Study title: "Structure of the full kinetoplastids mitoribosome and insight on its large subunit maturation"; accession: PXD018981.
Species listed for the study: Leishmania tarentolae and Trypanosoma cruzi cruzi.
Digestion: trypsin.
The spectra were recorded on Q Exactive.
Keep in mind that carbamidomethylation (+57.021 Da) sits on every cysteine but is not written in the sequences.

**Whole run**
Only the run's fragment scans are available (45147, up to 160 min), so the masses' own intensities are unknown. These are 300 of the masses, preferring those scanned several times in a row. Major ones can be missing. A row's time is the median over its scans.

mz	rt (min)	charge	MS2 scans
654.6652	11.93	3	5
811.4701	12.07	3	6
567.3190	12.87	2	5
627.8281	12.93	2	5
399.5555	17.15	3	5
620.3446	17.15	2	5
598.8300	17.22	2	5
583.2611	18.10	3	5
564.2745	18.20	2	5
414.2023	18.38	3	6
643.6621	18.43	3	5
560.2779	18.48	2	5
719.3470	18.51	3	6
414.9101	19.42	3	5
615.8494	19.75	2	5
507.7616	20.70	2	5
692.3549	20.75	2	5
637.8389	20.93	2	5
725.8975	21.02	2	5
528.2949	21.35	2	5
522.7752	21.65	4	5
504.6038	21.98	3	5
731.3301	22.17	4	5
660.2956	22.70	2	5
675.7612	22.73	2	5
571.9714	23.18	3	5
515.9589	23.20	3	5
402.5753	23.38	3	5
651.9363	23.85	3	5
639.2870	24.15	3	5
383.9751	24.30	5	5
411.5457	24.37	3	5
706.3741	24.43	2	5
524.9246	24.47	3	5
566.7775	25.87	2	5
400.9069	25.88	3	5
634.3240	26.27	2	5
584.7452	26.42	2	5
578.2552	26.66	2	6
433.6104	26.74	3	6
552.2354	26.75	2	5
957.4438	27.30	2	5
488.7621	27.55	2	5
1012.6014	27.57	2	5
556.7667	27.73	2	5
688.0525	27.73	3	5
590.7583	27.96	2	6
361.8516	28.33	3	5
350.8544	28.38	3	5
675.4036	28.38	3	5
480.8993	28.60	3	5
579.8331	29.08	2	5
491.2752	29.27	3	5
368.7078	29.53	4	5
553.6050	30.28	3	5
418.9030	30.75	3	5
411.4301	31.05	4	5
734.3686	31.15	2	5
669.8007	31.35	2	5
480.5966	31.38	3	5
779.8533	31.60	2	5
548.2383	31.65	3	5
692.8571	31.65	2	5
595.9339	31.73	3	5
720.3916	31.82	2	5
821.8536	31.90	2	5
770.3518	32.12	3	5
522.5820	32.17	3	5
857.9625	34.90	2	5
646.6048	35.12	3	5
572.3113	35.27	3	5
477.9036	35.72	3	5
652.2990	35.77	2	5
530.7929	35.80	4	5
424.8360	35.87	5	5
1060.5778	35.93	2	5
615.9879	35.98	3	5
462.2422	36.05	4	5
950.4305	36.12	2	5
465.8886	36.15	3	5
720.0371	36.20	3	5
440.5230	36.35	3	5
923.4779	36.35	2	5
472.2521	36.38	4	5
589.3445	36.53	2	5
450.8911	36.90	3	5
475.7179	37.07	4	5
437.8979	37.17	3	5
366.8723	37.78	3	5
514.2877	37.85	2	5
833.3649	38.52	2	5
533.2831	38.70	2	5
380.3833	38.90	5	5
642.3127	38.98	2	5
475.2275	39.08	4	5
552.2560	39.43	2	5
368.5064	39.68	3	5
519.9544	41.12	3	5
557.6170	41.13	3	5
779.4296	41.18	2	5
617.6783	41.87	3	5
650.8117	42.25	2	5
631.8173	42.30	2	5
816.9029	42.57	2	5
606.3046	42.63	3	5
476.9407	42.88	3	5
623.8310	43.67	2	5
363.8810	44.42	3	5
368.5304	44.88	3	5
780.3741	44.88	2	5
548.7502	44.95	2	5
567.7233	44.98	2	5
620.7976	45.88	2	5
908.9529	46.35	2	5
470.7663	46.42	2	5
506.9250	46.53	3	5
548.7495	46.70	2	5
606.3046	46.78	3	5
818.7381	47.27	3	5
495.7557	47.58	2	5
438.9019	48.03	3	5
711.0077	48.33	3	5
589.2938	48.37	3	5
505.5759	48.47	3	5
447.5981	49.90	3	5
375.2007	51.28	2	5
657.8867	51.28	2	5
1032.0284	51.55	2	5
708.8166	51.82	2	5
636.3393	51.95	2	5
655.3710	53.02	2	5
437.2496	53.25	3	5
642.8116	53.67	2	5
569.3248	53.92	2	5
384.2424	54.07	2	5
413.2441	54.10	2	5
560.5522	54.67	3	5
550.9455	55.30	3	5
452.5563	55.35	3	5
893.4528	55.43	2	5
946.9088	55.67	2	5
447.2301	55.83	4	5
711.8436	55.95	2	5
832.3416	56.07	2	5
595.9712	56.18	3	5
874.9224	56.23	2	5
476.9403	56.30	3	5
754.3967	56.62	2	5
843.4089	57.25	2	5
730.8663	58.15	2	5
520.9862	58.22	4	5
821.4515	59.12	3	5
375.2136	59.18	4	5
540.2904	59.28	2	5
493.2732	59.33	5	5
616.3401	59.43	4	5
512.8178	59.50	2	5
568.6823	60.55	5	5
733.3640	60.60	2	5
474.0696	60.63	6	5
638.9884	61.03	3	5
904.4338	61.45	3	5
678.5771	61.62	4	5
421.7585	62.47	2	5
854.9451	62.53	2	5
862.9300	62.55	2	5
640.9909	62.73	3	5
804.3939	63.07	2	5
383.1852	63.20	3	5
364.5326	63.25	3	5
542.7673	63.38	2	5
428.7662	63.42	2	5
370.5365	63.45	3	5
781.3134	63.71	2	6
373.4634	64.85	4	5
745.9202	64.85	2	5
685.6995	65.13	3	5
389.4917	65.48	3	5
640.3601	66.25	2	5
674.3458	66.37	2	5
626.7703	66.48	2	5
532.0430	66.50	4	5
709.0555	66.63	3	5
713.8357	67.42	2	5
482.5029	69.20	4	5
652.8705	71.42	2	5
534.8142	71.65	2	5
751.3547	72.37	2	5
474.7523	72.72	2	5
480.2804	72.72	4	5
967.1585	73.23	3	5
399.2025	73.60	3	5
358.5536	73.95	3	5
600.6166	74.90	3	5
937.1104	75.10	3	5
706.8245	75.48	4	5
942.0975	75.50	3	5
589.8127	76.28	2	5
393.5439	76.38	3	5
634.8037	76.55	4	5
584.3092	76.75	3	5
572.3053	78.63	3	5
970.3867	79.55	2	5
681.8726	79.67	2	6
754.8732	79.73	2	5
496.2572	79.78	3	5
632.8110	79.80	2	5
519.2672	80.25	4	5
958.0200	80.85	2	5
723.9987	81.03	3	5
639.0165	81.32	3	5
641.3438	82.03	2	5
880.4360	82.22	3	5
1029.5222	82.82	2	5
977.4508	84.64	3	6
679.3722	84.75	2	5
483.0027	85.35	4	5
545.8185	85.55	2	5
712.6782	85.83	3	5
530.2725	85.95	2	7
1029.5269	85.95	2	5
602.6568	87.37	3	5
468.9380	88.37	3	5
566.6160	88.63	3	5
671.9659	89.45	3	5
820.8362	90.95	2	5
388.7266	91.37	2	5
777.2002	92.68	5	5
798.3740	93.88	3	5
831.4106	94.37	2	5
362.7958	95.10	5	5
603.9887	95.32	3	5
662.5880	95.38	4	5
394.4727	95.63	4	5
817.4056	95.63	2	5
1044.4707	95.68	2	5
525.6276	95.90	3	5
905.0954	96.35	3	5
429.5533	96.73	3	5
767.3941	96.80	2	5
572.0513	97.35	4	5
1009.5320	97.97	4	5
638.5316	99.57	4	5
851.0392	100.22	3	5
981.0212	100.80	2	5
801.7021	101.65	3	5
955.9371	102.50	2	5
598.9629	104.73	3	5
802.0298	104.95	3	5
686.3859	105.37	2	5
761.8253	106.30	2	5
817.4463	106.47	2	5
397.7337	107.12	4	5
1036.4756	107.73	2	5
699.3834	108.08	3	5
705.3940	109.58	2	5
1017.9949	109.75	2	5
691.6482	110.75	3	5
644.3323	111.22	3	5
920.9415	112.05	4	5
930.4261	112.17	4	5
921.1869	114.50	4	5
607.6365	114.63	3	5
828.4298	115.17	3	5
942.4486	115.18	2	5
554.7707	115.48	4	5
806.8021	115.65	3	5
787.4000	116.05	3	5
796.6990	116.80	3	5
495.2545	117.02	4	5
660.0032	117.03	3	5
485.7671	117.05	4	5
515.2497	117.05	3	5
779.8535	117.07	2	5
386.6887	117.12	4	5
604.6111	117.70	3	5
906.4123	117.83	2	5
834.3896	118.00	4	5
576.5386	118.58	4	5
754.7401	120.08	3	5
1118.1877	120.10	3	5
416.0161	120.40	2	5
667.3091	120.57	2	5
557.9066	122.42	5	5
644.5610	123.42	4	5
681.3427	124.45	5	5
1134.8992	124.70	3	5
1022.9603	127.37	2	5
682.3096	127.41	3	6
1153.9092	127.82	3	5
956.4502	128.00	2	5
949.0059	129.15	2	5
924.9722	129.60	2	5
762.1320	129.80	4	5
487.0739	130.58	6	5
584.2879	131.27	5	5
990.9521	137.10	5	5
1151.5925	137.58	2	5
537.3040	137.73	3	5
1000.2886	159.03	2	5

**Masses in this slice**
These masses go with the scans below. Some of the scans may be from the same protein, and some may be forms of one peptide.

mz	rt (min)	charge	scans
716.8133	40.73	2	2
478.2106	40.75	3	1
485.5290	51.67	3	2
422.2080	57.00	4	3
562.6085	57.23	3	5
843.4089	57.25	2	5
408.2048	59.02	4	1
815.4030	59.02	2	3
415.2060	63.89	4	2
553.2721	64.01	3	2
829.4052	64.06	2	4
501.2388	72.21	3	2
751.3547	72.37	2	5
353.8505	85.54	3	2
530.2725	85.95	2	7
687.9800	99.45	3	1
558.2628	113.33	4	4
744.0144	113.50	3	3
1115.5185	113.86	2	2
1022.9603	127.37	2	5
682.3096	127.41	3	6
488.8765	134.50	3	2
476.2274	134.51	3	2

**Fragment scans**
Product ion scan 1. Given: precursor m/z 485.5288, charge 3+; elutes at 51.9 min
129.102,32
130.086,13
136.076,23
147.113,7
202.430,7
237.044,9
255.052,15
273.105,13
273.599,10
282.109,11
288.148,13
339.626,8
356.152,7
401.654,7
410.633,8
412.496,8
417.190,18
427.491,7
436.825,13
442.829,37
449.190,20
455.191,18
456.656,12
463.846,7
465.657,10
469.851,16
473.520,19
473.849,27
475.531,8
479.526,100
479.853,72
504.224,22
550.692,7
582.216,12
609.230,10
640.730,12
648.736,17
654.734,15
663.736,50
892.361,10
Peptide candidates:
#1 RMESLCDQSYK and a calcium ion in place of two protons (+37.947 Da), position not fixed by the fragments	90%
Identified fragments: {"y1": 147.113, "y5²⁺": 339.626, "b2": 288.148, "b3": 417.190, "b4": 504.224, "b7²⁺": 465.657, "b10²⁺": 654.734, "y1-H2O": 129.102, "y1-NH3": 130.086, "y6-H2O²⁺": 410.633, "y10-H2O²⁺": 640.730, "b7-H2O²⁺": 456.656, "p-H2O³⁺": 479.526, "p-NH3³⁺": 479.853, "imm. Y": 136.076}

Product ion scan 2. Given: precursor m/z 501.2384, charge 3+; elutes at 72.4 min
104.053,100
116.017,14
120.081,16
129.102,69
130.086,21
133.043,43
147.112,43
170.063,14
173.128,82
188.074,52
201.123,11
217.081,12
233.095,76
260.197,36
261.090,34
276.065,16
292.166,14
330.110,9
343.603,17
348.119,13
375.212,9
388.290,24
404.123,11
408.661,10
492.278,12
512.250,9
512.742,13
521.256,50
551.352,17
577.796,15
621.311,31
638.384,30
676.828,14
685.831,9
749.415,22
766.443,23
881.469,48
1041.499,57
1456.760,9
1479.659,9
Peptide candidates:
#1 MESLCDQSYKLK	99%
Identified fragments: {"y1": 147.112, "y2": 260.197, "y3": 388.290, "y4": 551.352, "y5": 638.384, "y6": 766.443, "y7": 881.469, "y8": 1041.499, "y8²⁺": 521.256, "y9²⁺": 577.796, "y10²⁺": 621.311, "y11²⁺": 685.831, "b2": 261.090, "b3": 348.119, "y1-H2O": 129.102, "y1-NH3": 130.086, "y6-NH3": 749.415, "y6-NH3²⁺": 375.212, "y8-H2O²⁺": 512.250, "y8-NH3²⁺": 512.742, "y11-H2O²⁺": 676.828, "b3-H2O": 330.110, "a2": 233.095, "internal SL-CO": 173.128, "internal SL": 201.123, "internal ES": 217.081, "internal CD": 276.065, "internal YK": 292.166, "internal CDQ": 404.123, "internal SYKL": 492.278, "imm. M": 104.053, "imm. C(cam)": 133.043}

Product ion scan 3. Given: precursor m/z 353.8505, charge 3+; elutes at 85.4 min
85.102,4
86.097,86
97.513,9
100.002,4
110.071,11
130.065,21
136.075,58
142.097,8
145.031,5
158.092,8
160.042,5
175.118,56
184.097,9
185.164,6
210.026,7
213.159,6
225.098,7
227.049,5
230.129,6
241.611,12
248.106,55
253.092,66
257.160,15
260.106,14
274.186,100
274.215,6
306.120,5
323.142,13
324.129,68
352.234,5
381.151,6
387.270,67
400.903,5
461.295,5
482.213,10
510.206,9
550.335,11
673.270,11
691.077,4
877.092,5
Peptide candidates:
#1 DHAWYIVR	99%
Identified fragments: {"y1": 175.118, "y2": 274.186, "y3": 387.270, "y4": 550.335, "b2": 253.092, "b3": 324.129, "b4": 510.206, "b5": 673.270, "y1-NH3": 158.092, "y2-NH3": 257.160, "b3-H2O": 306.120, "a2": 225.098, "a4": 482.213, "internal IV-CO": 185.164, "internal IV": 213.159, "imm. L/I": 86.097, "imm. H": 110.071, "imm. Y": 136.075}

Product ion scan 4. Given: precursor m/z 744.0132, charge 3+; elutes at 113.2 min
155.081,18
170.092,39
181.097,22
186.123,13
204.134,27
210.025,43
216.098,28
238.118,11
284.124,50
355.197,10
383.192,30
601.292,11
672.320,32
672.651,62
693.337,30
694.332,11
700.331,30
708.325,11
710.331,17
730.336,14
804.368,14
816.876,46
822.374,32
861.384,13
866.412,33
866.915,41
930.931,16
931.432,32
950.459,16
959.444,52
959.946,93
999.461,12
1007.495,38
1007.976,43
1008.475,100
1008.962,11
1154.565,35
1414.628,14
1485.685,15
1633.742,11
Peptide candidates:
#1 GGTPGEVFAEMFGKEGGCSKGK	99%
Identified fragments: {"y2": 204.134, "y7": 693.337, "y8": 822.374, "y9": 950.459, "y10": 1007.495, "y11": 1154.565, "y13": 1414.628, "y14": 1485.685, "y15²⁺": 816.876, "y16²⁺": 866.412, "y17²⁺": 930.931, "y18²⁺": 959.444, "y19²⁺": 1007.976, "y19³⁺": 672.320, "b3": 216.098, "y2-H2O": 186.123, "y8-H2O": 804.368, "y19-NH3²⁺": 999.461, "b17-H2O": 1633.742, "internal PGE": 284.124, "internal PGEV": 383.192, "internal PGEVFA": 601.292, "y19³⁺ 13C": 672.651, "y16²⁺ 13C": 866.915, "y17²⁺ 13C": 931.432, "y18²⁺ 13C": 959.946, "y19²⁺ 13C": 1008.475}

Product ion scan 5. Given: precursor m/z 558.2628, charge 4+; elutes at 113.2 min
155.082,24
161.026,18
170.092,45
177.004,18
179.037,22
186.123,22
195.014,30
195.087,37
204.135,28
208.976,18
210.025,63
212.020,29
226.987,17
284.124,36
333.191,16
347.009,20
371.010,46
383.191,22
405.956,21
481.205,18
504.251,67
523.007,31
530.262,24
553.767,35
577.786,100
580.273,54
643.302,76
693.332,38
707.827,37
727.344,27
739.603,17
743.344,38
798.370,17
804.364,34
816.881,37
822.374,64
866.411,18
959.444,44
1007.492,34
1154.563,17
The same neutral mass as scan 4, in a different charge state and at about the same time. Recurring here: that scan's y2, y7, y8, y10, y11, y15²⁺, y16²⁺ and y18²⁺.
Peptide candidates:
#1 GGTPGEVFAEMFGKEGGCSKGK	99%
Identified fragments: {"y2": 204.135, "y7": 693.332, "y8": 822.374, "y10": 1007.492, "y10²⁺": 504.251, "y11": 1154.563, "y11²⁺": 577.786, "y12²⁺": 643.302, "y13²⁺": 707.827, "y14²⁺": 743.344, "y15²⁺": 816.881, "y16²⁺": 866.411, "y18²⁺": 959.444, "y2-H2O": 186.123, "y8-H2O": 804.364, "b6-H2O": 481.205, "b7-H2O": 580.273, "b8-H2O": 727.344, "b9-H2O": 798.370, "internal PG": 155.082, "internal PGE": 284.124, "internal FGK": 333.191, "internal PGEV": 383.191, "internal PGEVF": 530.262}

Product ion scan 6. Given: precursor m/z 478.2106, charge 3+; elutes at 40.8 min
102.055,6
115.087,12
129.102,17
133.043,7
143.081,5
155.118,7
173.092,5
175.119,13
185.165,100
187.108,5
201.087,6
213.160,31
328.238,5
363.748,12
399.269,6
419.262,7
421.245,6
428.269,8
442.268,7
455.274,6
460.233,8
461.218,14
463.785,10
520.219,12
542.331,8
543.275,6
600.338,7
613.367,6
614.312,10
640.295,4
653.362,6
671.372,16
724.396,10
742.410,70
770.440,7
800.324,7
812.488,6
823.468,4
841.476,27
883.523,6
Peptide candidates:
#1 RM(+15.99)ESLCDQSYK	90%
Identified fragments: {"y5": 640.295, "y6": 800.324, "b4": 520.219, "y1-H2O": 129.102, "imm. E": 102.055, "imm. C(cam)": 133.043}

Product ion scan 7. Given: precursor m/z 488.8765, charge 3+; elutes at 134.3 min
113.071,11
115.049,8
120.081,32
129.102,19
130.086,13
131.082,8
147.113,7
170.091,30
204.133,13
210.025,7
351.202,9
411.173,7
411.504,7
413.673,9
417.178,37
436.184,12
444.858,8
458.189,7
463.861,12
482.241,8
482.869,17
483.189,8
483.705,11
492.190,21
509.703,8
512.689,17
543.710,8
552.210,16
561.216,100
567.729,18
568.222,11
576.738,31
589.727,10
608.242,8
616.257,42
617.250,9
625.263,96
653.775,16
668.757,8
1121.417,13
Against scan 4, the neutral mass is about 765.41 Da lighter. Shared peaks include that scan's y2. Shifted by that mass, divided by the ion's charge: scan 4's y16²⁺ to 483.705 (y8²⁺ here), y18²⁺ to 576.738 (y10²⁺ here), y19²⁺ to 625.263 (y11²⁺ here), y19³⁺ to 417.178 (y11³⁺ here).
Peptide candidates:
#1 GGTPGEVFAEMFGK + a calcium ion in place of two protons (+37.947 Da) (site open)	90%
Identified fragments: {"y1": 147.113, "y2": 204.133, "y3": 351.202, "y4": 482.241, "y8²⁺": 483.705, "y10²⁺": 576.738, "y11²⁺": 625.263, "y11³⁺": 417.178, "b2": 115.049, "y1-H2O": 129.102, "y1-NH3": 130.086, "y10-H2O²⁺": 567.729, "y10-NH3²⁺": 568.222, "y11-H2O²⁺": 616.257, "p-H2O³⁺": 482.869, "imm. F": 120.081}

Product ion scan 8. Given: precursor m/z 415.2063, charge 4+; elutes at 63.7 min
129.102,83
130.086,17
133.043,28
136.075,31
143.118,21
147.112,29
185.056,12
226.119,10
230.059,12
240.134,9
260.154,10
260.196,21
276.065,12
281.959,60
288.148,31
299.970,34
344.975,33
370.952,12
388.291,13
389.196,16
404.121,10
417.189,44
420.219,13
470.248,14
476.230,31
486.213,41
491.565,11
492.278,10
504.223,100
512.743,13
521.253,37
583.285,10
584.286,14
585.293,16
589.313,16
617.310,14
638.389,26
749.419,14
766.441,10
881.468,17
Compared with scan 2, the neutral mass is about 156.10 Da heavier. Recurring here: that scan's y1, y2, y3, y5, y6, y7 and y8²⁺. Moved by the same mass: scan 2's b2 to 417.189 (b3 here), b3 to 504.223 (b4 here).
Peptide candidates:
#1 RMESLCDQSYKLK	99%
Identified fragments: {"y1": 147.112, "y2": 260.196, "y3": 388.291, "y5": 638.389, "y6": 766.441, "y7": 881.468, "y8²⁺": 521.253, "b2": 288.148, "b3": 417.189, "b4": 504.223, "b5": 617.310, "y1-H2O": 129.102, "y1-NH3": 130.086, "y6-NH3": 749.419, "y8-NH3²⁺": 512.743, "b4-H2O": 486.213, "a2": 260.154, "a3": 389.196, "a4": 476.230, "a5": 589.313, "internal CD": 276.065, "internal CDQ": 404.121, "internal SYKL": 492.278, "imm. C(cam)": 133.043, "imm. Y": 136.075}

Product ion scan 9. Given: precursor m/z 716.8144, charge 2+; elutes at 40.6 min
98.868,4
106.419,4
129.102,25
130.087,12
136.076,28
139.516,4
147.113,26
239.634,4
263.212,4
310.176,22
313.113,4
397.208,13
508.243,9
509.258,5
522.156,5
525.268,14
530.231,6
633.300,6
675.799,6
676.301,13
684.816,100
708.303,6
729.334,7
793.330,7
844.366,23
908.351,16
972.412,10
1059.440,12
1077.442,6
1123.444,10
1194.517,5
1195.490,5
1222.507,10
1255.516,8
Peptide candidates:
#1 RM(+15.99)ESLCDQSYK	99%
Identified fragments: {"y1": 147.113, "y2": 310.176, "y3": 397.208, "y4": 525.268, "b5": 633.300, "b6": 793.330, "b7": 908.351, "b9": 1123.444, "y1-H2O": 129.102, "y1-NH3": 130.087, "y4-NH3": 508.243, "b6-CH4SO": 729.334, "b7-CH4SO": 844.366, "b8-CH4SO": 972.412, "b10-CH4SO": 1222.507, "p-CH4SO²⁺": 684.816, "p-NH3²⁺": 708.303, "imm. Y": 136.076}

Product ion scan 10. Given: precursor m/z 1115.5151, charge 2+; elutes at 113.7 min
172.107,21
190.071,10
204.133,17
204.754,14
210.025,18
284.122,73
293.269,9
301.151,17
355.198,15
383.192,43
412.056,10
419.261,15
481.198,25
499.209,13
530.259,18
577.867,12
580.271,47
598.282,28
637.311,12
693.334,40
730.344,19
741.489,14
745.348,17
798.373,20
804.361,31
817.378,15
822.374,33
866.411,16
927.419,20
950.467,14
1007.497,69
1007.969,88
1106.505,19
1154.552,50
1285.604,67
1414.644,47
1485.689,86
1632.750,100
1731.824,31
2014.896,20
Same neutral mass as scan 4, in a different charge state. Recurring here: that scan's y8, y9, y10, y11, y13, y14, y16²⁺ and y19²⁺.
Peptide candidates:
#1 GGTPGEVFAEMFGKEGGCSKGK	99%
Identified fragments: {"y2": 204.133, "y4": 419.261, "y7": 693.334, "y8": 822.374, "y9": 950.467, "y10": 1007.497, "y11": 1154.552, "y12": 1285.604, "y13": 1414.644, "y14": 1485.689, "y15": 1632.750, "y16": 1731.824, "y16²⁺": 866.411, "y19": 2014.896, "y19²⁺": 1007.969, "b6": 499.209, "b7": 598.282, "b8": 745.348, "y8-H2O": 804.361, "b6-H2O": 481.198, "b7-H2O": 580.271, "b9-H2O": 798.373, "b10-H2O": 927.419, "b17-H2O²⁺": 817.378, "p-H2O²⁺": 1106.505, "internal PGE": 284.122, "internal PGEV": 383.192, "internal PGEVF": 530.259}

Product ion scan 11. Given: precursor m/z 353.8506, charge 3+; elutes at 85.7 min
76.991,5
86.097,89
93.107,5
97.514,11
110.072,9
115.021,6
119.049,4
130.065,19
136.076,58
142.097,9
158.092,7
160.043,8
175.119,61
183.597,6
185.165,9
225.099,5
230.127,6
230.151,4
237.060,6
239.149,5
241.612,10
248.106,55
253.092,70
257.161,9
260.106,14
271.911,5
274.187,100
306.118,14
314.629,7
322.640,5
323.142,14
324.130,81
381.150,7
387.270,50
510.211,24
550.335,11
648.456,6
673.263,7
Same precursor as scan 3 and at about the same time. The peaks in common include that scan's b2, b3, b4, y1, y2, y3 and y4.
Peptide candidates:
#1 DHAWYIVR	99%
Identified fragments: {"y1": 175.119, "y2": 274.187, "y3": 387.270, "y4": 550.335, "b2": 253.092, "b3": 324.130, "b4": 510.211, "y1-NH3": 158.092, "y2-NH3": 257.161, "b3-H2O": 306.118, "a2": 225.099, "imm. L/I": 86.097, "imm. H": 110.072, "imm. Y": 136.076}

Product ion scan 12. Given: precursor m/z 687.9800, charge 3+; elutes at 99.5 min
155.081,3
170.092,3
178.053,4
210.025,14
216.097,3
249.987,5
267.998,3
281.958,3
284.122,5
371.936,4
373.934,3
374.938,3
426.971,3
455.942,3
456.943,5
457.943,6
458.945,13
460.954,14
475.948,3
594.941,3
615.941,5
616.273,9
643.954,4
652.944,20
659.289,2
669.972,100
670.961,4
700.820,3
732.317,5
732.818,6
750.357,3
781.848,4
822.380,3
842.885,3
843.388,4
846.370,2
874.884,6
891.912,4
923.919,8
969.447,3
Peptide candidates:
#1 GGTPGEVFAEM(+15.99)FGKEGGCSK selected as M+1	90%
Identified fragments: {"y8": 822.380, "y9": 969.447, "y13²⁺": 732.317, "y14²⁺": 781.848, "y15²⁺": 846.370, "y16²⁺": 874.884, "y17³⁺": 615.941, "b3": 216.097, "y16-CH4SO²⁺": 842.885, "y17³⁺ 13C": 616.273, "y13²⁺ 13C": 732.818, "y16-CH4SO²⁺ 13C": 843.388}

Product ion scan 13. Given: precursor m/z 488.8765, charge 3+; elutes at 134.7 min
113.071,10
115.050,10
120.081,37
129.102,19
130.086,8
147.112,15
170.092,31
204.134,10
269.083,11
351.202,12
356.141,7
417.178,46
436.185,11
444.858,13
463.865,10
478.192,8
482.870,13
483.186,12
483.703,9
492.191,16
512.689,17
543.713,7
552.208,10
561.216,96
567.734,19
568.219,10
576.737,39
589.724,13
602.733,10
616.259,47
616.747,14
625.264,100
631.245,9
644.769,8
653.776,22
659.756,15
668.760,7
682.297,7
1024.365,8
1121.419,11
Same precursor as scan 7 and at about the same time. Shared peaks include scan 7's b2, y1, y2, y3, y8²⁺, y10²⁺, y11²⁺ and y11³⁺.
Peptide candidates:
#1 GGTPGEVFAEMFGK, carrying a calcium ion in place of two protons (+37.947 Da) at an undetermined site	90%
Identified fragments: {"y1": 147.112, "y2": 204.134, "y3": 351.202, "y8²⁺": 483.703, "y10²⁺": 576.737, "y11²⁺": 625.264, "y11³⁺": 417.178, "b2": 115.050, "y1-H2O": 129.102, "y1-NH3": 130.086, "y10-H2O²⁺": 567.734, "y10-NH3²⁺": 568.219, "y11-H2O²⁺": 616.259, "y11-NH3²⁺": 616.747, "p-H2O³⁺": 482.870, "imm. F": 120.081}

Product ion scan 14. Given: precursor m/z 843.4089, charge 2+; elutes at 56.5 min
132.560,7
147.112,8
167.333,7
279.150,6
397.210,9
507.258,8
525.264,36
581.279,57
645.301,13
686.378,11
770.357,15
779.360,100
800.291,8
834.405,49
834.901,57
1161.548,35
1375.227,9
Against scan 1, the neutral mass is about 231.24 Da heavier. The peaks in common include scan 1's y1. Shifted by that mass, divided by the ion's charge: scan 1's b7²⁺ to 581.279 (b9²⁺ here), b10²⁺ to 770.357 (b12²⁺ here).
Peptide candidates:
#1 IRRMESLCDQSYK	90%
Identified fragments: {"y1": 147.112, "y3": 397.210, "y4": 525.264, "b5": 686.378, "b9": 1161.548, "b9²⁺": 581.279, "b10²⁺": 645.301, "b12²⁺": 770.357, "y4-H2O": 507.258, "p-H2O²⁺": 834.405, "p-NH3²⁺": 834.901}

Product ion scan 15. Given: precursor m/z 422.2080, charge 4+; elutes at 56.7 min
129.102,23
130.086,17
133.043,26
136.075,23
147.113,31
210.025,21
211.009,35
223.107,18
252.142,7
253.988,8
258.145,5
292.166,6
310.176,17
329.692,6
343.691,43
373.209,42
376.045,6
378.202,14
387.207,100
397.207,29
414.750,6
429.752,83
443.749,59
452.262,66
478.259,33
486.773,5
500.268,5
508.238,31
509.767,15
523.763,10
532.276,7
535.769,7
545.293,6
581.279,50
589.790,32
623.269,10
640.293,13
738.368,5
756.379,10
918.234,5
Same neutral mass as scan 14, at another charge and at about the same time. Recurring here: that scan's b9²⁺, y1 and y3.
Peptide candidates:
#1 IRRMESLCDQSYK	99%
Identified fragments: {"y1": 147.113, "y2": 310.176, "y3": 397.207, "y5": 640.293, "b5²⁺": 343.691, "b6²⁺": 387.207, "b7²⁺": 443.749, "b8²⁺": 523.763, "b9²⁺": 581.279, "y1-H2O": 129.102, "y1-NH3": 130.086, "y2-H2O": 292.166, "y4-NH3": 508.238, "y5-NH3": 623.269, "b6-NH3": 756.379, "b6-H2O²⁺": 378.202, "imm. C(cam)": 133.043, "imm. Y": 136.075}

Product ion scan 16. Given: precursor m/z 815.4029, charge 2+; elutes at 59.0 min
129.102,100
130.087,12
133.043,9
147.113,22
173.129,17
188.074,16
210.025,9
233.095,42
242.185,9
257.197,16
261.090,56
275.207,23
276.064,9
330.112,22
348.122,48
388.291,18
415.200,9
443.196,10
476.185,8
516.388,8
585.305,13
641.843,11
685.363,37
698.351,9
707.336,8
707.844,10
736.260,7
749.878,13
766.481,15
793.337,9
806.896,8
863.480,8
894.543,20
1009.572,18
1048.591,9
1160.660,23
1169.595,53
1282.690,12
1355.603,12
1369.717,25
Compared with scan 2, this peptide measures about 128.10 Da heavier. Shared peaks include that scan's b2, b3 and y1. Shifted by that mass: scan 2's y2 to 388.291 (y3 here), y3 to 516.388 (y4 here), y5 to 766.481 (y6 here), y6 to 894.543 (y7 here), y7 to 1009.572 (y8 here).
Peptide candidates:
#1 MESLCDQSYKLKK	99%
Identified fragments: {"y1": 147.113, "y2": 275.207, "y3": 388.291, "y4": 516.388, "y6": 766.481, "y7": 894.543, "y8": 1009.572, "y9": 1169.595, "y9²⁺": 585.305, "y10": 1282.690, "y10²⁺": 641.843, "y11": 1369.717, "y11²⁺": 685.363, "y12²⁺": 749.878, "b2": 261.090, "b3": 348.122, "b6": 736.260, "b11": 1355.603, "y1-H2O": 129.102, "y1-NH3": 130.087, "y2-H2O": 257.197, "b3-H2O": 330.112, "b4-H2O": 443.196, "a2": 233.095, "p-NH3²⁺": 806.896, "internal KL": 242.185, "internal CD": 276.064, "internal SLCD": 476.185, "imm. C(cam)": 133.043}

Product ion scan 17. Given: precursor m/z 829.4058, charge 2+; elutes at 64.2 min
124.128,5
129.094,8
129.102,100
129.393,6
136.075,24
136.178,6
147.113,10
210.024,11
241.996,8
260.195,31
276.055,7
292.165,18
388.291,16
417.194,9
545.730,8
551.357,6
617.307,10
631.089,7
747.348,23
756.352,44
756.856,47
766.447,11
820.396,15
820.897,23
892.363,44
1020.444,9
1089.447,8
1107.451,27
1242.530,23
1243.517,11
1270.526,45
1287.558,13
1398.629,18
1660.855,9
The same neutral mass as scan 8, at another charge. Shared peaks include that scan's b3, b5, y1, y2, y3 and y6.
Peptide candidates:
#1 RMESLCDQSYKLK	99%
Identified fragments: {"y1": 147.113, "y2": 260.195, "y3": 388.291, "y4": 551.357, "y6": 766.447, "b3": 417.194, "b5": 617.307, "b7": 892.363, "b8": 1020.444, "b9": 1107.451, "b10": 1270.526, "b11": 1398.629, "b12²⁺": 756.352, "y1-H2O": 129.102, "b9-H2O": 1089.447, "b12-H2O²⁺": 747.348, "a10": 1242.530, "p-H2O²⁺": 820.396, "p-NH3²⁺": 820.897, "internal YK": 292.165, "imm. Y": 136.075, "b12²⁺ 13C": 756.856}

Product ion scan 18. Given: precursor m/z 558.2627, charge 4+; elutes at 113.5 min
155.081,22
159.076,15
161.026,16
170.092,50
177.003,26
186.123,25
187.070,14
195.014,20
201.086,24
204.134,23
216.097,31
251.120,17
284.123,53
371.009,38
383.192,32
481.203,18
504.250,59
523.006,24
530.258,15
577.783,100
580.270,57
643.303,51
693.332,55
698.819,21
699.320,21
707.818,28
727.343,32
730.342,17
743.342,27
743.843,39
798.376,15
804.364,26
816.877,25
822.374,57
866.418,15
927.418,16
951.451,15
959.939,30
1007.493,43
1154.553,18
The same precursor as scan 5 and at about the same time. The peaks in common include that scan's y10²⁺, y11, y11²⁺, y12²⁺, y13²⁺, y14²⁺, y15²⁺ and y16²⁺.
Peptide candidates:
#1 GGTPGEVFAEMFGKEGGCSKGK	99%
Identified fragments: {"y2": 204.134, "y7": 693.332, "y8": 822.374, "y10": 1007.493, "y10²⁺": 504.250, "y11": 1154.553, "y11²⁺": 577.783, "y12²⁺": 643.303, "y13²⁺": 707.818, "y14²⁺": 743.342, "y15²⁺": 816.877, "y16²⁺": 866.418, "b3": 216.097, "y2-H2O": 186.123, "y8-H2O": 804.364, "y13-H2O²⁺": 698.819, "b6-H2O": 481.203, "b7-H2O": 580.270, "b8-H2O": 727.343, "b9-H2O": 798.376, "b10-H2O": 927.418, "internal PG": 155.081, "internal GT": 159.076, "internal GE": 187.070, "internal AE": 201.086, "internal PGE": 284.123, "internal PGEV": 383.192, "internal PGEVF": 530.258, "y13-H2O²⁺ 13C": 699.320, "y14²⁺ 13C": 743.843}

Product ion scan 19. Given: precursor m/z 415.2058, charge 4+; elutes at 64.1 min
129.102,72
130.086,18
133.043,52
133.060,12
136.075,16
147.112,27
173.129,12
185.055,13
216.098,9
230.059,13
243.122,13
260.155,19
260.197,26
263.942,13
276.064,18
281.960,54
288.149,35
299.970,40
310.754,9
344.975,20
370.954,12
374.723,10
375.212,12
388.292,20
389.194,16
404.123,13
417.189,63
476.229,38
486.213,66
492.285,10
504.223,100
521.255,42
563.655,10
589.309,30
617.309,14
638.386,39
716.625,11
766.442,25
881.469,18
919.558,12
Same precursor as scan 8 and at about the same time. Shared peaks include scan 8's b5, y1, y2, y3, y5, y6, y7 and y8²⁺.
Peptide candidates:
#1 RMESLCDQSYKLK	99%
Identified fragments: {"y1": 147.112, "y2": 260.197, "y3": 388.292, "y5": 638.386, "y6": 766.442, "y7": 881.469, "y8²⁺": 521.255, "b2": 288.149, "b3": 417.189, "b4": 504.223, "b5": 617.309, "y1-H2O": 129.102, "y1-NH3": 130.086, "y6-H2O²⁺": 374.723, "y6-NH3²⁺": 375.212, "b4-H2O": 486.213, "a2": 260.155, "a3": 389.194, "a4": 476.229, "a5": 589.309, "internal QS": 216.098, "internal CD": 276.064, "internal CDQ": 404.123, "imm. C(cam)": 133.043, "imm. Y": 136.075}

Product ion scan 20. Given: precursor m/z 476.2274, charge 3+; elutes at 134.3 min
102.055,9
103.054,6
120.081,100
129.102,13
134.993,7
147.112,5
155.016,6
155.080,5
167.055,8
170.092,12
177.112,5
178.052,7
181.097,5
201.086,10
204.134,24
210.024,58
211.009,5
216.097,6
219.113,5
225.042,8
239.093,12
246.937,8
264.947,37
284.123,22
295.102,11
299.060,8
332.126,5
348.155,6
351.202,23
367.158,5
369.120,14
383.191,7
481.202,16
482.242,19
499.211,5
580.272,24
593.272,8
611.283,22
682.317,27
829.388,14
Relative to scan 7, the neutral mass is about 37.95 Da lighter. The peaks in common include scan 7's y1, y2, y3 and y4.
Peptide candidates:
#1 GGTPGEVFAEMFGK	99%
Identified fragments: {"y1": 147.112, "y2": 204.134, "y3": 351.202, "y4": 482.242, "y5": 611.283, "y6": 682.317, "y7": 829.388, "b3": 216.097, "b6": 499.211, "y1-H2O": 129.102, "y5-H2O": 593.272, "b6-H2O": 481.202, "b7-H2O": 580.272, "internal PG": 155.080, "internal AE": 201.086, "internal FA": 219.113, "internal PGE": 284.123, "internal AEM": 332.126, "internal FAE": 348.155, "internal PGEV": 383.191, "imm. E": 102.055, "imm. F": 120.081}

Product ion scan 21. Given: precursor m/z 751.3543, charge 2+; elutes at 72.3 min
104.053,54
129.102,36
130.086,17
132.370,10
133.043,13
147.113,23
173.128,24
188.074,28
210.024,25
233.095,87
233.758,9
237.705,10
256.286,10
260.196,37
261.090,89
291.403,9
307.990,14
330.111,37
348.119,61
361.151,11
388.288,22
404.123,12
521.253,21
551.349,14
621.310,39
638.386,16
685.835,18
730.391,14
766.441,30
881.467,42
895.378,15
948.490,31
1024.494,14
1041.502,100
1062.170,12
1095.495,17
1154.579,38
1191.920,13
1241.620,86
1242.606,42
Same neutral mass as scan 2, in a different charge state and at about the same time. The peaks in common include that scan's y4, y5, y6, y7, y8, y8²⁺, y10²⁺ and y11²⁺.
Peptide candidates:
#1 MESLCDQSYKLK	99%
Identified fragments: {"y1": 147.113, "y2": 260.196, "y3": 388.288, "y4": 551.349, "y5": 638.386, "y6": 766.441, "y7": 881.467, "y8": 1041.502, "y8²⁺": 521.253, "y9": 1154.579, "y10": 1241.620, "y10²⁺": 621.310, "y11²⁺": 685.835, "b2": 261.090, "b3": 348.119, "y1-H2O": 129.102, "y1-NH3": 130.086, "b3-H2O": 330.111, "a2": 233.095, "internal SLC": 361.151, "internal CDQ": 404.123, "imm. M": 104.053, "imm. C(cam)": 133.043}

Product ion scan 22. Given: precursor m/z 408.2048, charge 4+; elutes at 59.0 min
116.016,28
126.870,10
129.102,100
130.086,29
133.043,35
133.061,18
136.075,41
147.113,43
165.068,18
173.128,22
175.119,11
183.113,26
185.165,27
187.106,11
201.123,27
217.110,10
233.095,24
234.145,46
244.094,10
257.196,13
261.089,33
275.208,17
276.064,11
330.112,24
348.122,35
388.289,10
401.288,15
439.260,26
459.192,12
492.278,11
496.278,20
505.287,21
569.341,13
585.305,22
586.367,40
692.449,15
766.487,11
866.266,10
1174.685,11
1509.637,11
Same neutral mass as scan 16, at another charge and at about the same time. The peaks in common include scan 16's b2, b3, y1, y2, y3, y6 and y9²⁺.
Peptide candidates:
#1 MESLCDQSYKLKK	99%
Identified fragments: {"y1": 147.113, "y2": 275.208, "y3": 388.289, "y6": 766.487, "y8²⁺": 505.287, "y9²⁺": 585.305, "b2": 261.089, "b3": 348.122, "y1-H2O": 129.102, "y1-NH3": 130.086, "y2-H2O": 257.196, "y7-NH3²⁺": 439.260, "y8-H2O²⁺": 496.278, "b3-H2O": 330.112, "a2": 233.095, "internal SYKL": 492.278, "imm. C(cam)": 133.043, "imm. Y": 136.075}

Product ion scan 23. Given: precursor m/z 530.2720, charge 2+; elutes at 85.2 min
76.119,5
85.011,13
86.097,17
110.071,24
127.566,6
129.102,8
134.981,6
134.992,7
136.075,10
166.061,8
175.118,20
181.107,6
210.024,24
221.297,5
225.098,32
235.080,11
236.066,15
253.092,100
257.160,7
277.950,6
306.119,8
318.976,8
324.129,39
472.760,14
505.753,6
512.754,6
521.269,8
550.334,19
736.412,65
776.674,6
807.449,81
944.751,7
Same neutral mass as scan 3, in a different charge state and at about the same time. The peaks in common include that scan's b2, b3, y1 and y4.
Peptide candidates:
#1 DHAWYIVR	99%
Identified fragments: {"y1": 175.118, "y4": 550.334, "y5": 736.412, "y6": 807.449, "y7²⁺": 472.760, "b2": 253.092, "b3": 324.129, "y2-NH3": 257.160, "b2-H2O": 235.080, "b3-H2O": 306.119, "a2": 225.098, "p-H2O²⁺": 521.269, "imm. L/I": 86.097, "imm. H": 110.071, "imm. Y": 136.075}

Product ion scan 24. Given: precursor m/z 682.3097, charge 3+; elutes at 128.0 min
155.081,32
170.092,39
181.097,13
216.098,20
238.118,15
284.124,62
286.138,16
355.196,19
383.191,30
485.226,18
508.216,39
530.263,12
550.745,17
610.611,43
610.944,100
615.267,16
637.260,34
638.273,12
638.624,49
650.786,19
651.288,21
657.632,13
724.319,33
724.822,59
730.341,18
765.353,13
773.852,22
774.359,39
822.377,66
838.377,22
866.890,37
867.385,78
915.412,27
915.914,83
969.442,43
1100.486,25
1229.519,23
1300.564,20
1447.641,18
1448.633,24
Compared with scan 10, this peptide measures about 185.11 Da lighter. Shifted by that mass: scan 10's y7 to 508.216 (y5 here), y8 to 637.260 (y6 here), y9 to 765.353 (y7 here), y10 to 822.377 (y8 here), y11 to 969.442 (y9 here).
Peptide candidates:
#1 GGTPGEVFAEMFGKEGGCSK	99%
Identified fragments: {"y5": 508.216, "y6": 637.260, "y7": 765.353, "y8": 822.377, "y9": 969.442, "y9²⁺": 485.226, "y10": 1100.486, "y10²⁺": 550.745, "y11": 1229.519, "y11²⁺": 615.267, "y12": 1300.564, "y12²⁺": 650.786, "y13": 1447.641, "y13²⁺": 724.319, "y14²⁺": 773.852, "y15²⁺": 838.377, "y16²⁺": 866.890, "y17²⁺": 915.412, "y17³⁺": 610.611, "b3": 216.098, "internal PGE": 284.124, "internal GEV": 286.138, "internal PGEV": 383.191, "internal PGEVF": 530.263, "y12²⁺ 13C": 651.288, "y13²⁺ 13C": 724.822, "y14²⁺ 13C": 774.359, "y13 13C": 1448.633}

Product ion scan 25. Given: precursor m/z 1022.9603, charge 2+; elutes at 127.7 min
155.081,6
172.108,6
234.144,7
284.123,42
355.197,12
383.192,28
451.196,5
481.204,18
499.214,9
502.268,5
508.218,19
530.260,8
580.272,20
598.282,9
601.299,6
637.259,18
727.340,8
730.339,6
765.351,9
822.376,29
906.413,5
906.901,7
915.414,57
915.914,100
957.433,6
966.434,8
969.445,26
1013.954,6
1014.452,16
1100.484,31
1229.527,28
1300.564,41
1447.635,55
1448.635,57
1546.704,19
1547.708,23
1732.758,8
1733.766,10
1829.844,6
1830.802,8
The same neutral mass as scan 24, in a different charge state and at about the same time. Recurring here: scan 24's y7, y8, y9, y10, y11, y12, y13 and y17²⁺.
Peptide candidates:
#1 GGTPGEVFAEMFGKEGGCSK	99%
Identified fragments: {"y2": 234.144, "y4": 451.196, "y5": 508.218, "y6": 637.259, "y7": 765.351, "y8": 822.376, "y9": 969.445, "y10": 1100.484, "y11": 1229.527, "y12": 1300.564, "y13": 1447.635, "y14": 1546.704, "y16": 1732.758, "y17²⁺": 915.414, "b6": 499.214, "b7": 598.282, "y17-H2O²⁺": 906.413, "y17-NH3²⁺": 906.901, "b6-H2O": 481.204, "b7-H2O": 580.272, "b8-H2O": 727.340, "p-H2O²⁺": 1013.954, "p-NH3²⁺": 1014.452, "internal PG": 155.081, "internal PGE": 284.123, "internal PGEV": 383.192, "internal PGEVF": 530.260, "internal PGEVFA": 601.299, "y17²⁺ 13C": 915.914, "y13 13C": 1448.635, "y14 13C": 1547.708, "y16 13C": 1733.766}

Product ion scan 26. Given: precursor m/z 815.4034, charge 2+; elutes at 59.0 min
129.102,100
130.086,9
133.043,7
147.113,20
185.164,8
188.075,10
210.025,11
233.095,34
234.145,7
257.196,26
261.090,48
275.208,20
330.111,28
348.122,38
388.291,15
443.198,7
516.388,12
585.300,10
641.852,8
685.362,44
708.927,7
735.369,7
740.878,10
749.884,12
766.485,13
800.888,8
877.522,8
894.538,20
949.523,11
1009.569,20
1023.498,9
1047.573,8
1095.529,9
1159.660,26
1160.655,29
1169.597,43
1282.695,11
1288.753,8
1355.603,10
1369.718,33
Same precursor as scan 16 and at about the same time. The peaks in common include scan 16's y8, y9, y9²⁺, y10, y10²⁺, y11, y11²⁺ and y12²⁺.
Peptide candidates:
#1 MESLCDQSYKLKK	99%
Identified fragments: {"y1": 147.113, "y2": 275.208, "y3": 388.291, "y4": 516.388, "y6": 766.485, "y7": 894.538, "y8": 1009.569, "y9": 1169.597, "y9²⁺": 585.300, "y10": 1282.695, "y10²⁺": 641.852, "y11": 1369.718, "y11²⁺": 685.362, "y12²⁺": 749.884, "b2": 261.090, "b3": 348.122, "b11": 1355.603, "y1-H2O": 129.102, "y1-NH3": 130.086, "y2-H2O": 257.196, "y7-NH3": 877.522, "y12-H2O²⁺": 740.878, "b3-H2O": 330.111, "b4-H2O": 443.198, "a2": 233.095, "imm. C(cam)": 133.043}

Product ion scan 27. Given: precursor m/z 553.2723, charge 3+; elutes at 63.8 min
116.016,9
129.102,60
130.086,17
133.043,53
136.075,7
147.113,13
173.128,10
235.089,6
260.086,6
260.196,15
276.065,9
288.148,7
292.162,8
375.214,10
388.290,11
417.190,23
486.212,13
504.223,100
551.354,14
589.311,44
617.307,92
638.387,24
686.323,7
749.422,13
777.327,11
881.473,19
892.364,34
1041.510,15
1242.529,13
Same neutral mass as scan 19, in a different charge state and at about the same time. Shared peaks include that scan's b3, b4, b5, y1, y2, y3, y5 and y7.
Peptide candidates:
#1 RMESLCDQSYKLK	99%
Identified fragments: {"y1": 147.113, "y2": 260.196, "y3": 388.290, "y4": 551.354, "y5": 638.387, "y7": 881.473, "y8": 1041.510, "b2": 288.148, "b3": 417.190, "b4": 504.223, "b5": 617.307, "b7": 892.364, "y1-H2O": 129.102, "y1-NH3": 130.086, "y6-NH3": 749.422, "y6-NH3²⁺": 375.214, "b4-H2O": 486.212, "a5": 589.311, "internal CD": 276.065, "imm. C(cam)": 133.043, "imm. Y": 136.075}

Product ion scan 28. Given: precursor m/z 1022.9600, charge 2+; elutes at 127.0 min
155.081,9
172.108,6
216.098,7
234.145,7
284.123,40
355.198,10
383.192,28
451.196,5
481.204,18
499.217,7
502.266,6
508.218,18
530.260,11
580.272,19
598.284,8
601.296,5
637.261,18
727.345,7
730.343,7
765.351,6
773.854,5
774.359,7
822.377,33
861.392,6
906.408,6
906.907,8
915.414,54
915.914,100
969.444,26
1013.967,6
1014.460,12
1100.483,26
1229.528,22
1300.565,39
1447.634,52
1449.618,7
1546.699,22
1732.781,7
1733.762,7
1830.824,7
Same precursor as scan 25. The peaks in common include scan 25's y8, y9, y10, y11, y12, y13, y14 and y17²⁺.
Peptide candidates:
#1 GGTPGEVFAEMFGKEGGCSK	99%
Identified fragments: {"y2": 234.145, "y4": 451.196, "y5": 508.218, "y6": 637.261, "y7": 765.351, "y8": 822.377, "y9": 969.444, "y10": 1100.483, "y11": 1229.528, "y12": 1300.565, "y13": 1447.634, "y14": 1546.699, "y14²⁺": 773.854, "y17²⁺": 915.414, "b3": 216.098, "b6": 499.217, "b7": 598.284, "y17-NH3²⁺": 906.907, "b6-H2O": 481.204, "b7-H2O": 580.272, "b8-H2O": 727.345, "internal PG": 155.081, "internal PGE": 284.123, "internal PGEV": 383.192, "internal PGEVF": 530.260, "internal PGEVFA": 601.296, "y14²⁺ 13C": 774.359, "y17²⁺ 13C": 915.914}

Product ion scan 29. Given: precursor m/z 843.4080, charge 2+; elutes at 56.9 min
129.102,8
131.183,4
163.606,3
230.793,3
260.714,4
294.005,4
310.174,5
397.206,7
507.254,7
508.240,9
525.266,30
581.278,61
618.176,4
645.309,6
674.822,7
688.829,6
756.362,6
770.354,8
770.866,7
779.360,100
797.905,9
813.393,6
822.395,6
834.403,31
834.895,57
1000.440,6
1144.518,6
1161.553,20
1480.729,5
Same neutral mass as scan 15, in a different charge state and at about the same time. Recurring here: scan 15's b9²⁺, y2 and y3.
Peptide candidates:
#1 IRRMESLCDQSYK	90%
Identified fragments: {"y2": 310.174, "y3": 397.206, "y4": 525.266, "y8": 1000.440, "b9": 1161.553, "b9²⁺": 581.278, "b10²⁺": 645.309, "b11²⁺": 688.829, "b12²⁺": 770.354, "y1-H2O": 129.102, "y4-H2O": 507.254, "y4-NH3": 508.240, "b9-NH3": 1144.518, "p-H2O²⁺": 834.403, "p-NH3²⁺": 834.895}

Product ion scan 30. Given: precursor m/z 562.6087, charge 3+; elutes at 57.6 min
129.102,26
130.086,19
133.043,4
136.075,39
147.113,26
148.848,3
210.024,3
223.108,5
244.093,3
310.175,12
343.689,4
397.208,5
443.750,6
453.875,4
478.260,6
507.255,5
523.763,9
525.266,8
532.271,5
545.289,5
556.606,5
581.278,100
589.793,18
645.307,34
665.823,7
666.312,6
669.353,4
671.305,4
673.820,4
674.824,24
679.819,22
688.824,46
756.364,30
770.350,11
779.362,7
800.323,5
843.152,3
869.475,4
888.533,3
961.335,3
The same neutral mass as scan 14, at another charge. The peaks in common include scan 14's b9²⁺, b10²⁺, b12²⁺, y1, y3 and y4.
Peptide candidates:
#1 IRRMESLCDQSYK	99%
Identified fragments: {"y1": 147.113, "y2": 310.175, "y3": 397.208, "y4": 525.266, "y6": 800.323, "b5²⁺": 343.689, "b7²⁺": 443.750, "b8²⁺": 523.763, "b9²⁺": 581.278, "b10²⁺": 645.307, "b11²⁺": 688.824, "b12²⁺": 770.350, "y1-H2O": 129.102, "y1-NH3": 130.086, "y4-H2O": 507.255, "b5-NH3": 669.353, "b7-NH3": 869.475, "b11-H2O²⁺": 679.819, "p-H2O³⁺": 556.606, "internal DQ": 244.093, "imm. C(cam)": 133.043, "imm. Y": 136.075}

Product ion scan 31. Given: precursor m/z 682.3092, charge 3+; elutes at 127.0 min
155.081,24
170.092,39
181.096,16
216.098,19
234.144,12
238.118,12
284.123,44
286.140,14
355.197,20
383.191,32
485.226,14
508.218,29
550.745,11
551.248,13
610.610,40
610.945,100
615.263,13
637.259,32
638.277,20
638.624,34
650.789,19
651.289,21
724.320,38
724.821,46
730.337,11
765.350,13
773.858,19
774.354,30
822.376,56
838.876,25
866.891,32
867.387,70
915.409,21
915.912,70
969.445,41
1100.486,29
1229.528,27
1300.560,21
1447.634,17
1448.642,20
Same neutral mass as scan 25, at another charge. Shared peaks include that scan's y7, y8, y9, y10, y11, y12, y13 and y17²⁺.
Peptide candidates:
#1 GGTPGEVFAEMFGKEGGCSK	99%
Identified fragments: {"y2": 234.144, "y5": 508.218, "y6": 637.259, "y7": 765.350, "y8": 822.376, "y9": 969.445, "y9²⁺": 485.226, "y10": 1100.486, "y10²⁺": 550.745, "y11": 1229.528, "y11²⁺": 615.263, "y12": 1300.560, "y12²⁺": 650.789, "y13": 1447.634, "y13²⁺": 724.320, "y14²⁺": 773.858, "y16²⁺": 866.891, "y17²⁺": 915.409, "y17³⁺": 610.610, "b3": 216.098, "internal PGE": 284.123, "internal GEV": 286.140, "internal PGEV": 383.191, "y10²⁺ 13C": 551.248, "y12²⁺ 13C": 651.289, "y13²⁺ 13C": 724.821, "y14²⁺ 13C": 774.354, "y13 13C": 1448.642}

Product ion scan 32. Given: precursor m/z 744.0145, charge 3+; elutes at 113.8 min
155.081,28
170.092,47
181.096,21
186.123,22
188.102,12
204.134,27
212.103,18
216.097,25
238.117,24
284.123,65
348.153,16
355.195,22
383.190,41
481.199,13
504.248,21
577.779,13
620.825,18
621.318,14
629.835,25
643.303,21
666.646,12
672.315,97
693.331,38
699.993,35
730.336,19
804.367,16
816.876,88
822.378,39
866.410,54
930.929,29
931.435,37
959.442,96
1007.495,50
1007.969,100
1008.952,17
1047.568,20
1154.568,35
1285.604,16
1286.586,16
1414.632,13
The same neutral mass as scan 18, at another charge and at about the same time. Recurring here: that scan's y8, y10, y10²⁺, y11, y11²⁺, y12²⁺, y15²⁺ and y16²⁺.
Peptide candidates:
#1 GGTPGEVFAEMFGKEGGCSKGK	99%
Identified fragments: {"y2": 204.134, "y7": 693.331, "y8": 822.378, "y10": 1007.495, "y10²⁺": 504.248, "y11": 1154.568, "y11²⁺": 577.779, "y12": 1285.604, "y12²⁺": 643.303, "y13": 1414.632, "y15²⁺": 816.876, "y16²⁺": 866.410, "y17²⁺": 930.929, "y18²⁺": 959.442, "y19²⁺": 1007.969, "y19³⁺": 672.315, "b3": 216.097, "y2-H2O": 186.123, "y8-H2O": 804.367, "b6-H2O": 481.199, "a3": 188.102, "internal PG": 155.081, "internal PGE": 284.123, "internal FAE": 348.153, "internal PGEV": 383.190, "y17²⁺ 13C": 931.435}

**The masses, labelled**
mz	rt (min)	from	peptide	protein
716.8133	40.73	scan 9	RM(+15.99)ESLCDQSYK	Pyruvate dehydrogenase E1 component subunit alpha (O96865)
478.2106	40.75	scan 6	RM(+15.99)ESLCDQSYK	Pyruvate dehydrogenase E1 component subunit alpha (O96865)
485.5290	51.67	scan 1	RMESLCDQSYK and a calcium ion in place of two protons (+37.947 Da), position not fixed by the fragments	Pyruvate dehydrogenase E1 component subunit alpha (O96865)
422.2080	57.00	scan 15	IRRMESLCDQSYK	Pyruvate dehydrogenase E1 component subunit alpha (O96865)
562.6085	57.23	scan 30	IRRMESLCDQSYK	Pyruvate dehydrogenase E1 component subunit alpha (O96865)
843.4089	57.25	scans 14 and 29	IRRMESLCDQSYK	Pyruvate dehydrogenase E1 component subunit alpha (O96865)
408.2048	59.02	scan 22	MESLCDQSYKLKK	Pyruvate dehydrogenase E1 component subunit alpha (O96865)
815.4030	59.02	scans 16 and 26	MESLCDQSYKLKK	Pyruvate dehydrogenase E1 component subunit alpha (O96865)
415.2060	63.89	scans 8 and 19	RMESLCDQSYKLK	Pyruvate dehydrogenase E1 component subunit alpha (O96865)
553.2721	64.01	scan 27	RMESLCDQSYKLK	Pyruvate dehydrogenase E1 component subunit alpha (O96865)
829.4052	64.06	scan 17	RMESLCDQSYKLK	Pyruvate dehydrogenase E1 component subunit alpha (O96865)
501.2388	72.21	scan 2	MESLCDQSYKLK	Pyruvate dehydrogenase E1 component subunit alpha (O96865)
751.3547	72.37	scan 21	MESLCDQSYKLK	Pyruvate dehydrogenase E1 component subunit alpha (O96865)
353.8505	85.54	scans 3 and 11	DHAWYIVR	Pyruvate dehydrogenase E1 component subunit alpha (O96865)
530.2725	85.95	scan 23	DHAWYIVR	Pyruvate dehydrogenase E1 component subunit alpha (O96865)
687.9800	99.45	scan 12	GGTPGEVFAEM(+15.99)FGKEGGCSK selected as M+1	Pyruvate dehydrogenase E1 component subunit alpha (O96865)
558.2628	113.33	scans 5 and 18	GGTPGEVFAEMFGKEGGCSKGK	Pyruvate dehydrogenase E1 component subunit alpha (O96865)
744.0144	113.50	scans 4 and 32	GGTPGEVFAEMFGKEGGCSKGK	Pyruvate dehydrogenase E1 component subunit alpha (O96865)
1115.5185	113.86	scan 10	GGTPGEVFAEMFGKEGGCSKGK	Pyruvate dehydrogenase E1 component subunit alpha (O96865)
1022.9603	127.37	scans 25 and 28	GGTPGEVFAEMFGKEGGCSK	Pyruvate dehydrogenase E1 component subunit alpha (O96865)
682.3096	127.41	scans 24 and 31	GGTPGEVFAEMFGKEGGCSK	Pyruvate dehydrogenase E1 component subunit alpha (O96865)
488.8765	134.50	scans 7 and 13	GGTPGEVFAEMFGK with a calcium ion in place of two protons (+37.947 Da); the site is not settled	Pyruvate dehydrogenase E1 component subunit alpha (O96865)
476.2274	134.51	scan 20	GGTPGEVFAEMFGK	Pyruvate dehydrogenase E1 component subunit alpha (O96865)

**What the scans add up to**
- Scans 1, 2, 3, 4, 5, 6, 7, 8, 9, 10, 11, 12, 13, 14, 15, 16, 17, 18, 19, 20, 21, 22, 23, 24, 25, 26, 27, 28, 29, 30, 31 and 32: 9 peptides of Pyruvate dehydrogenase E1 component subunit alpha (C3747_2g671, O96865, Trypanosoma cruzi). These scans cover residues 57-72 and 106-135 of its 378 residues.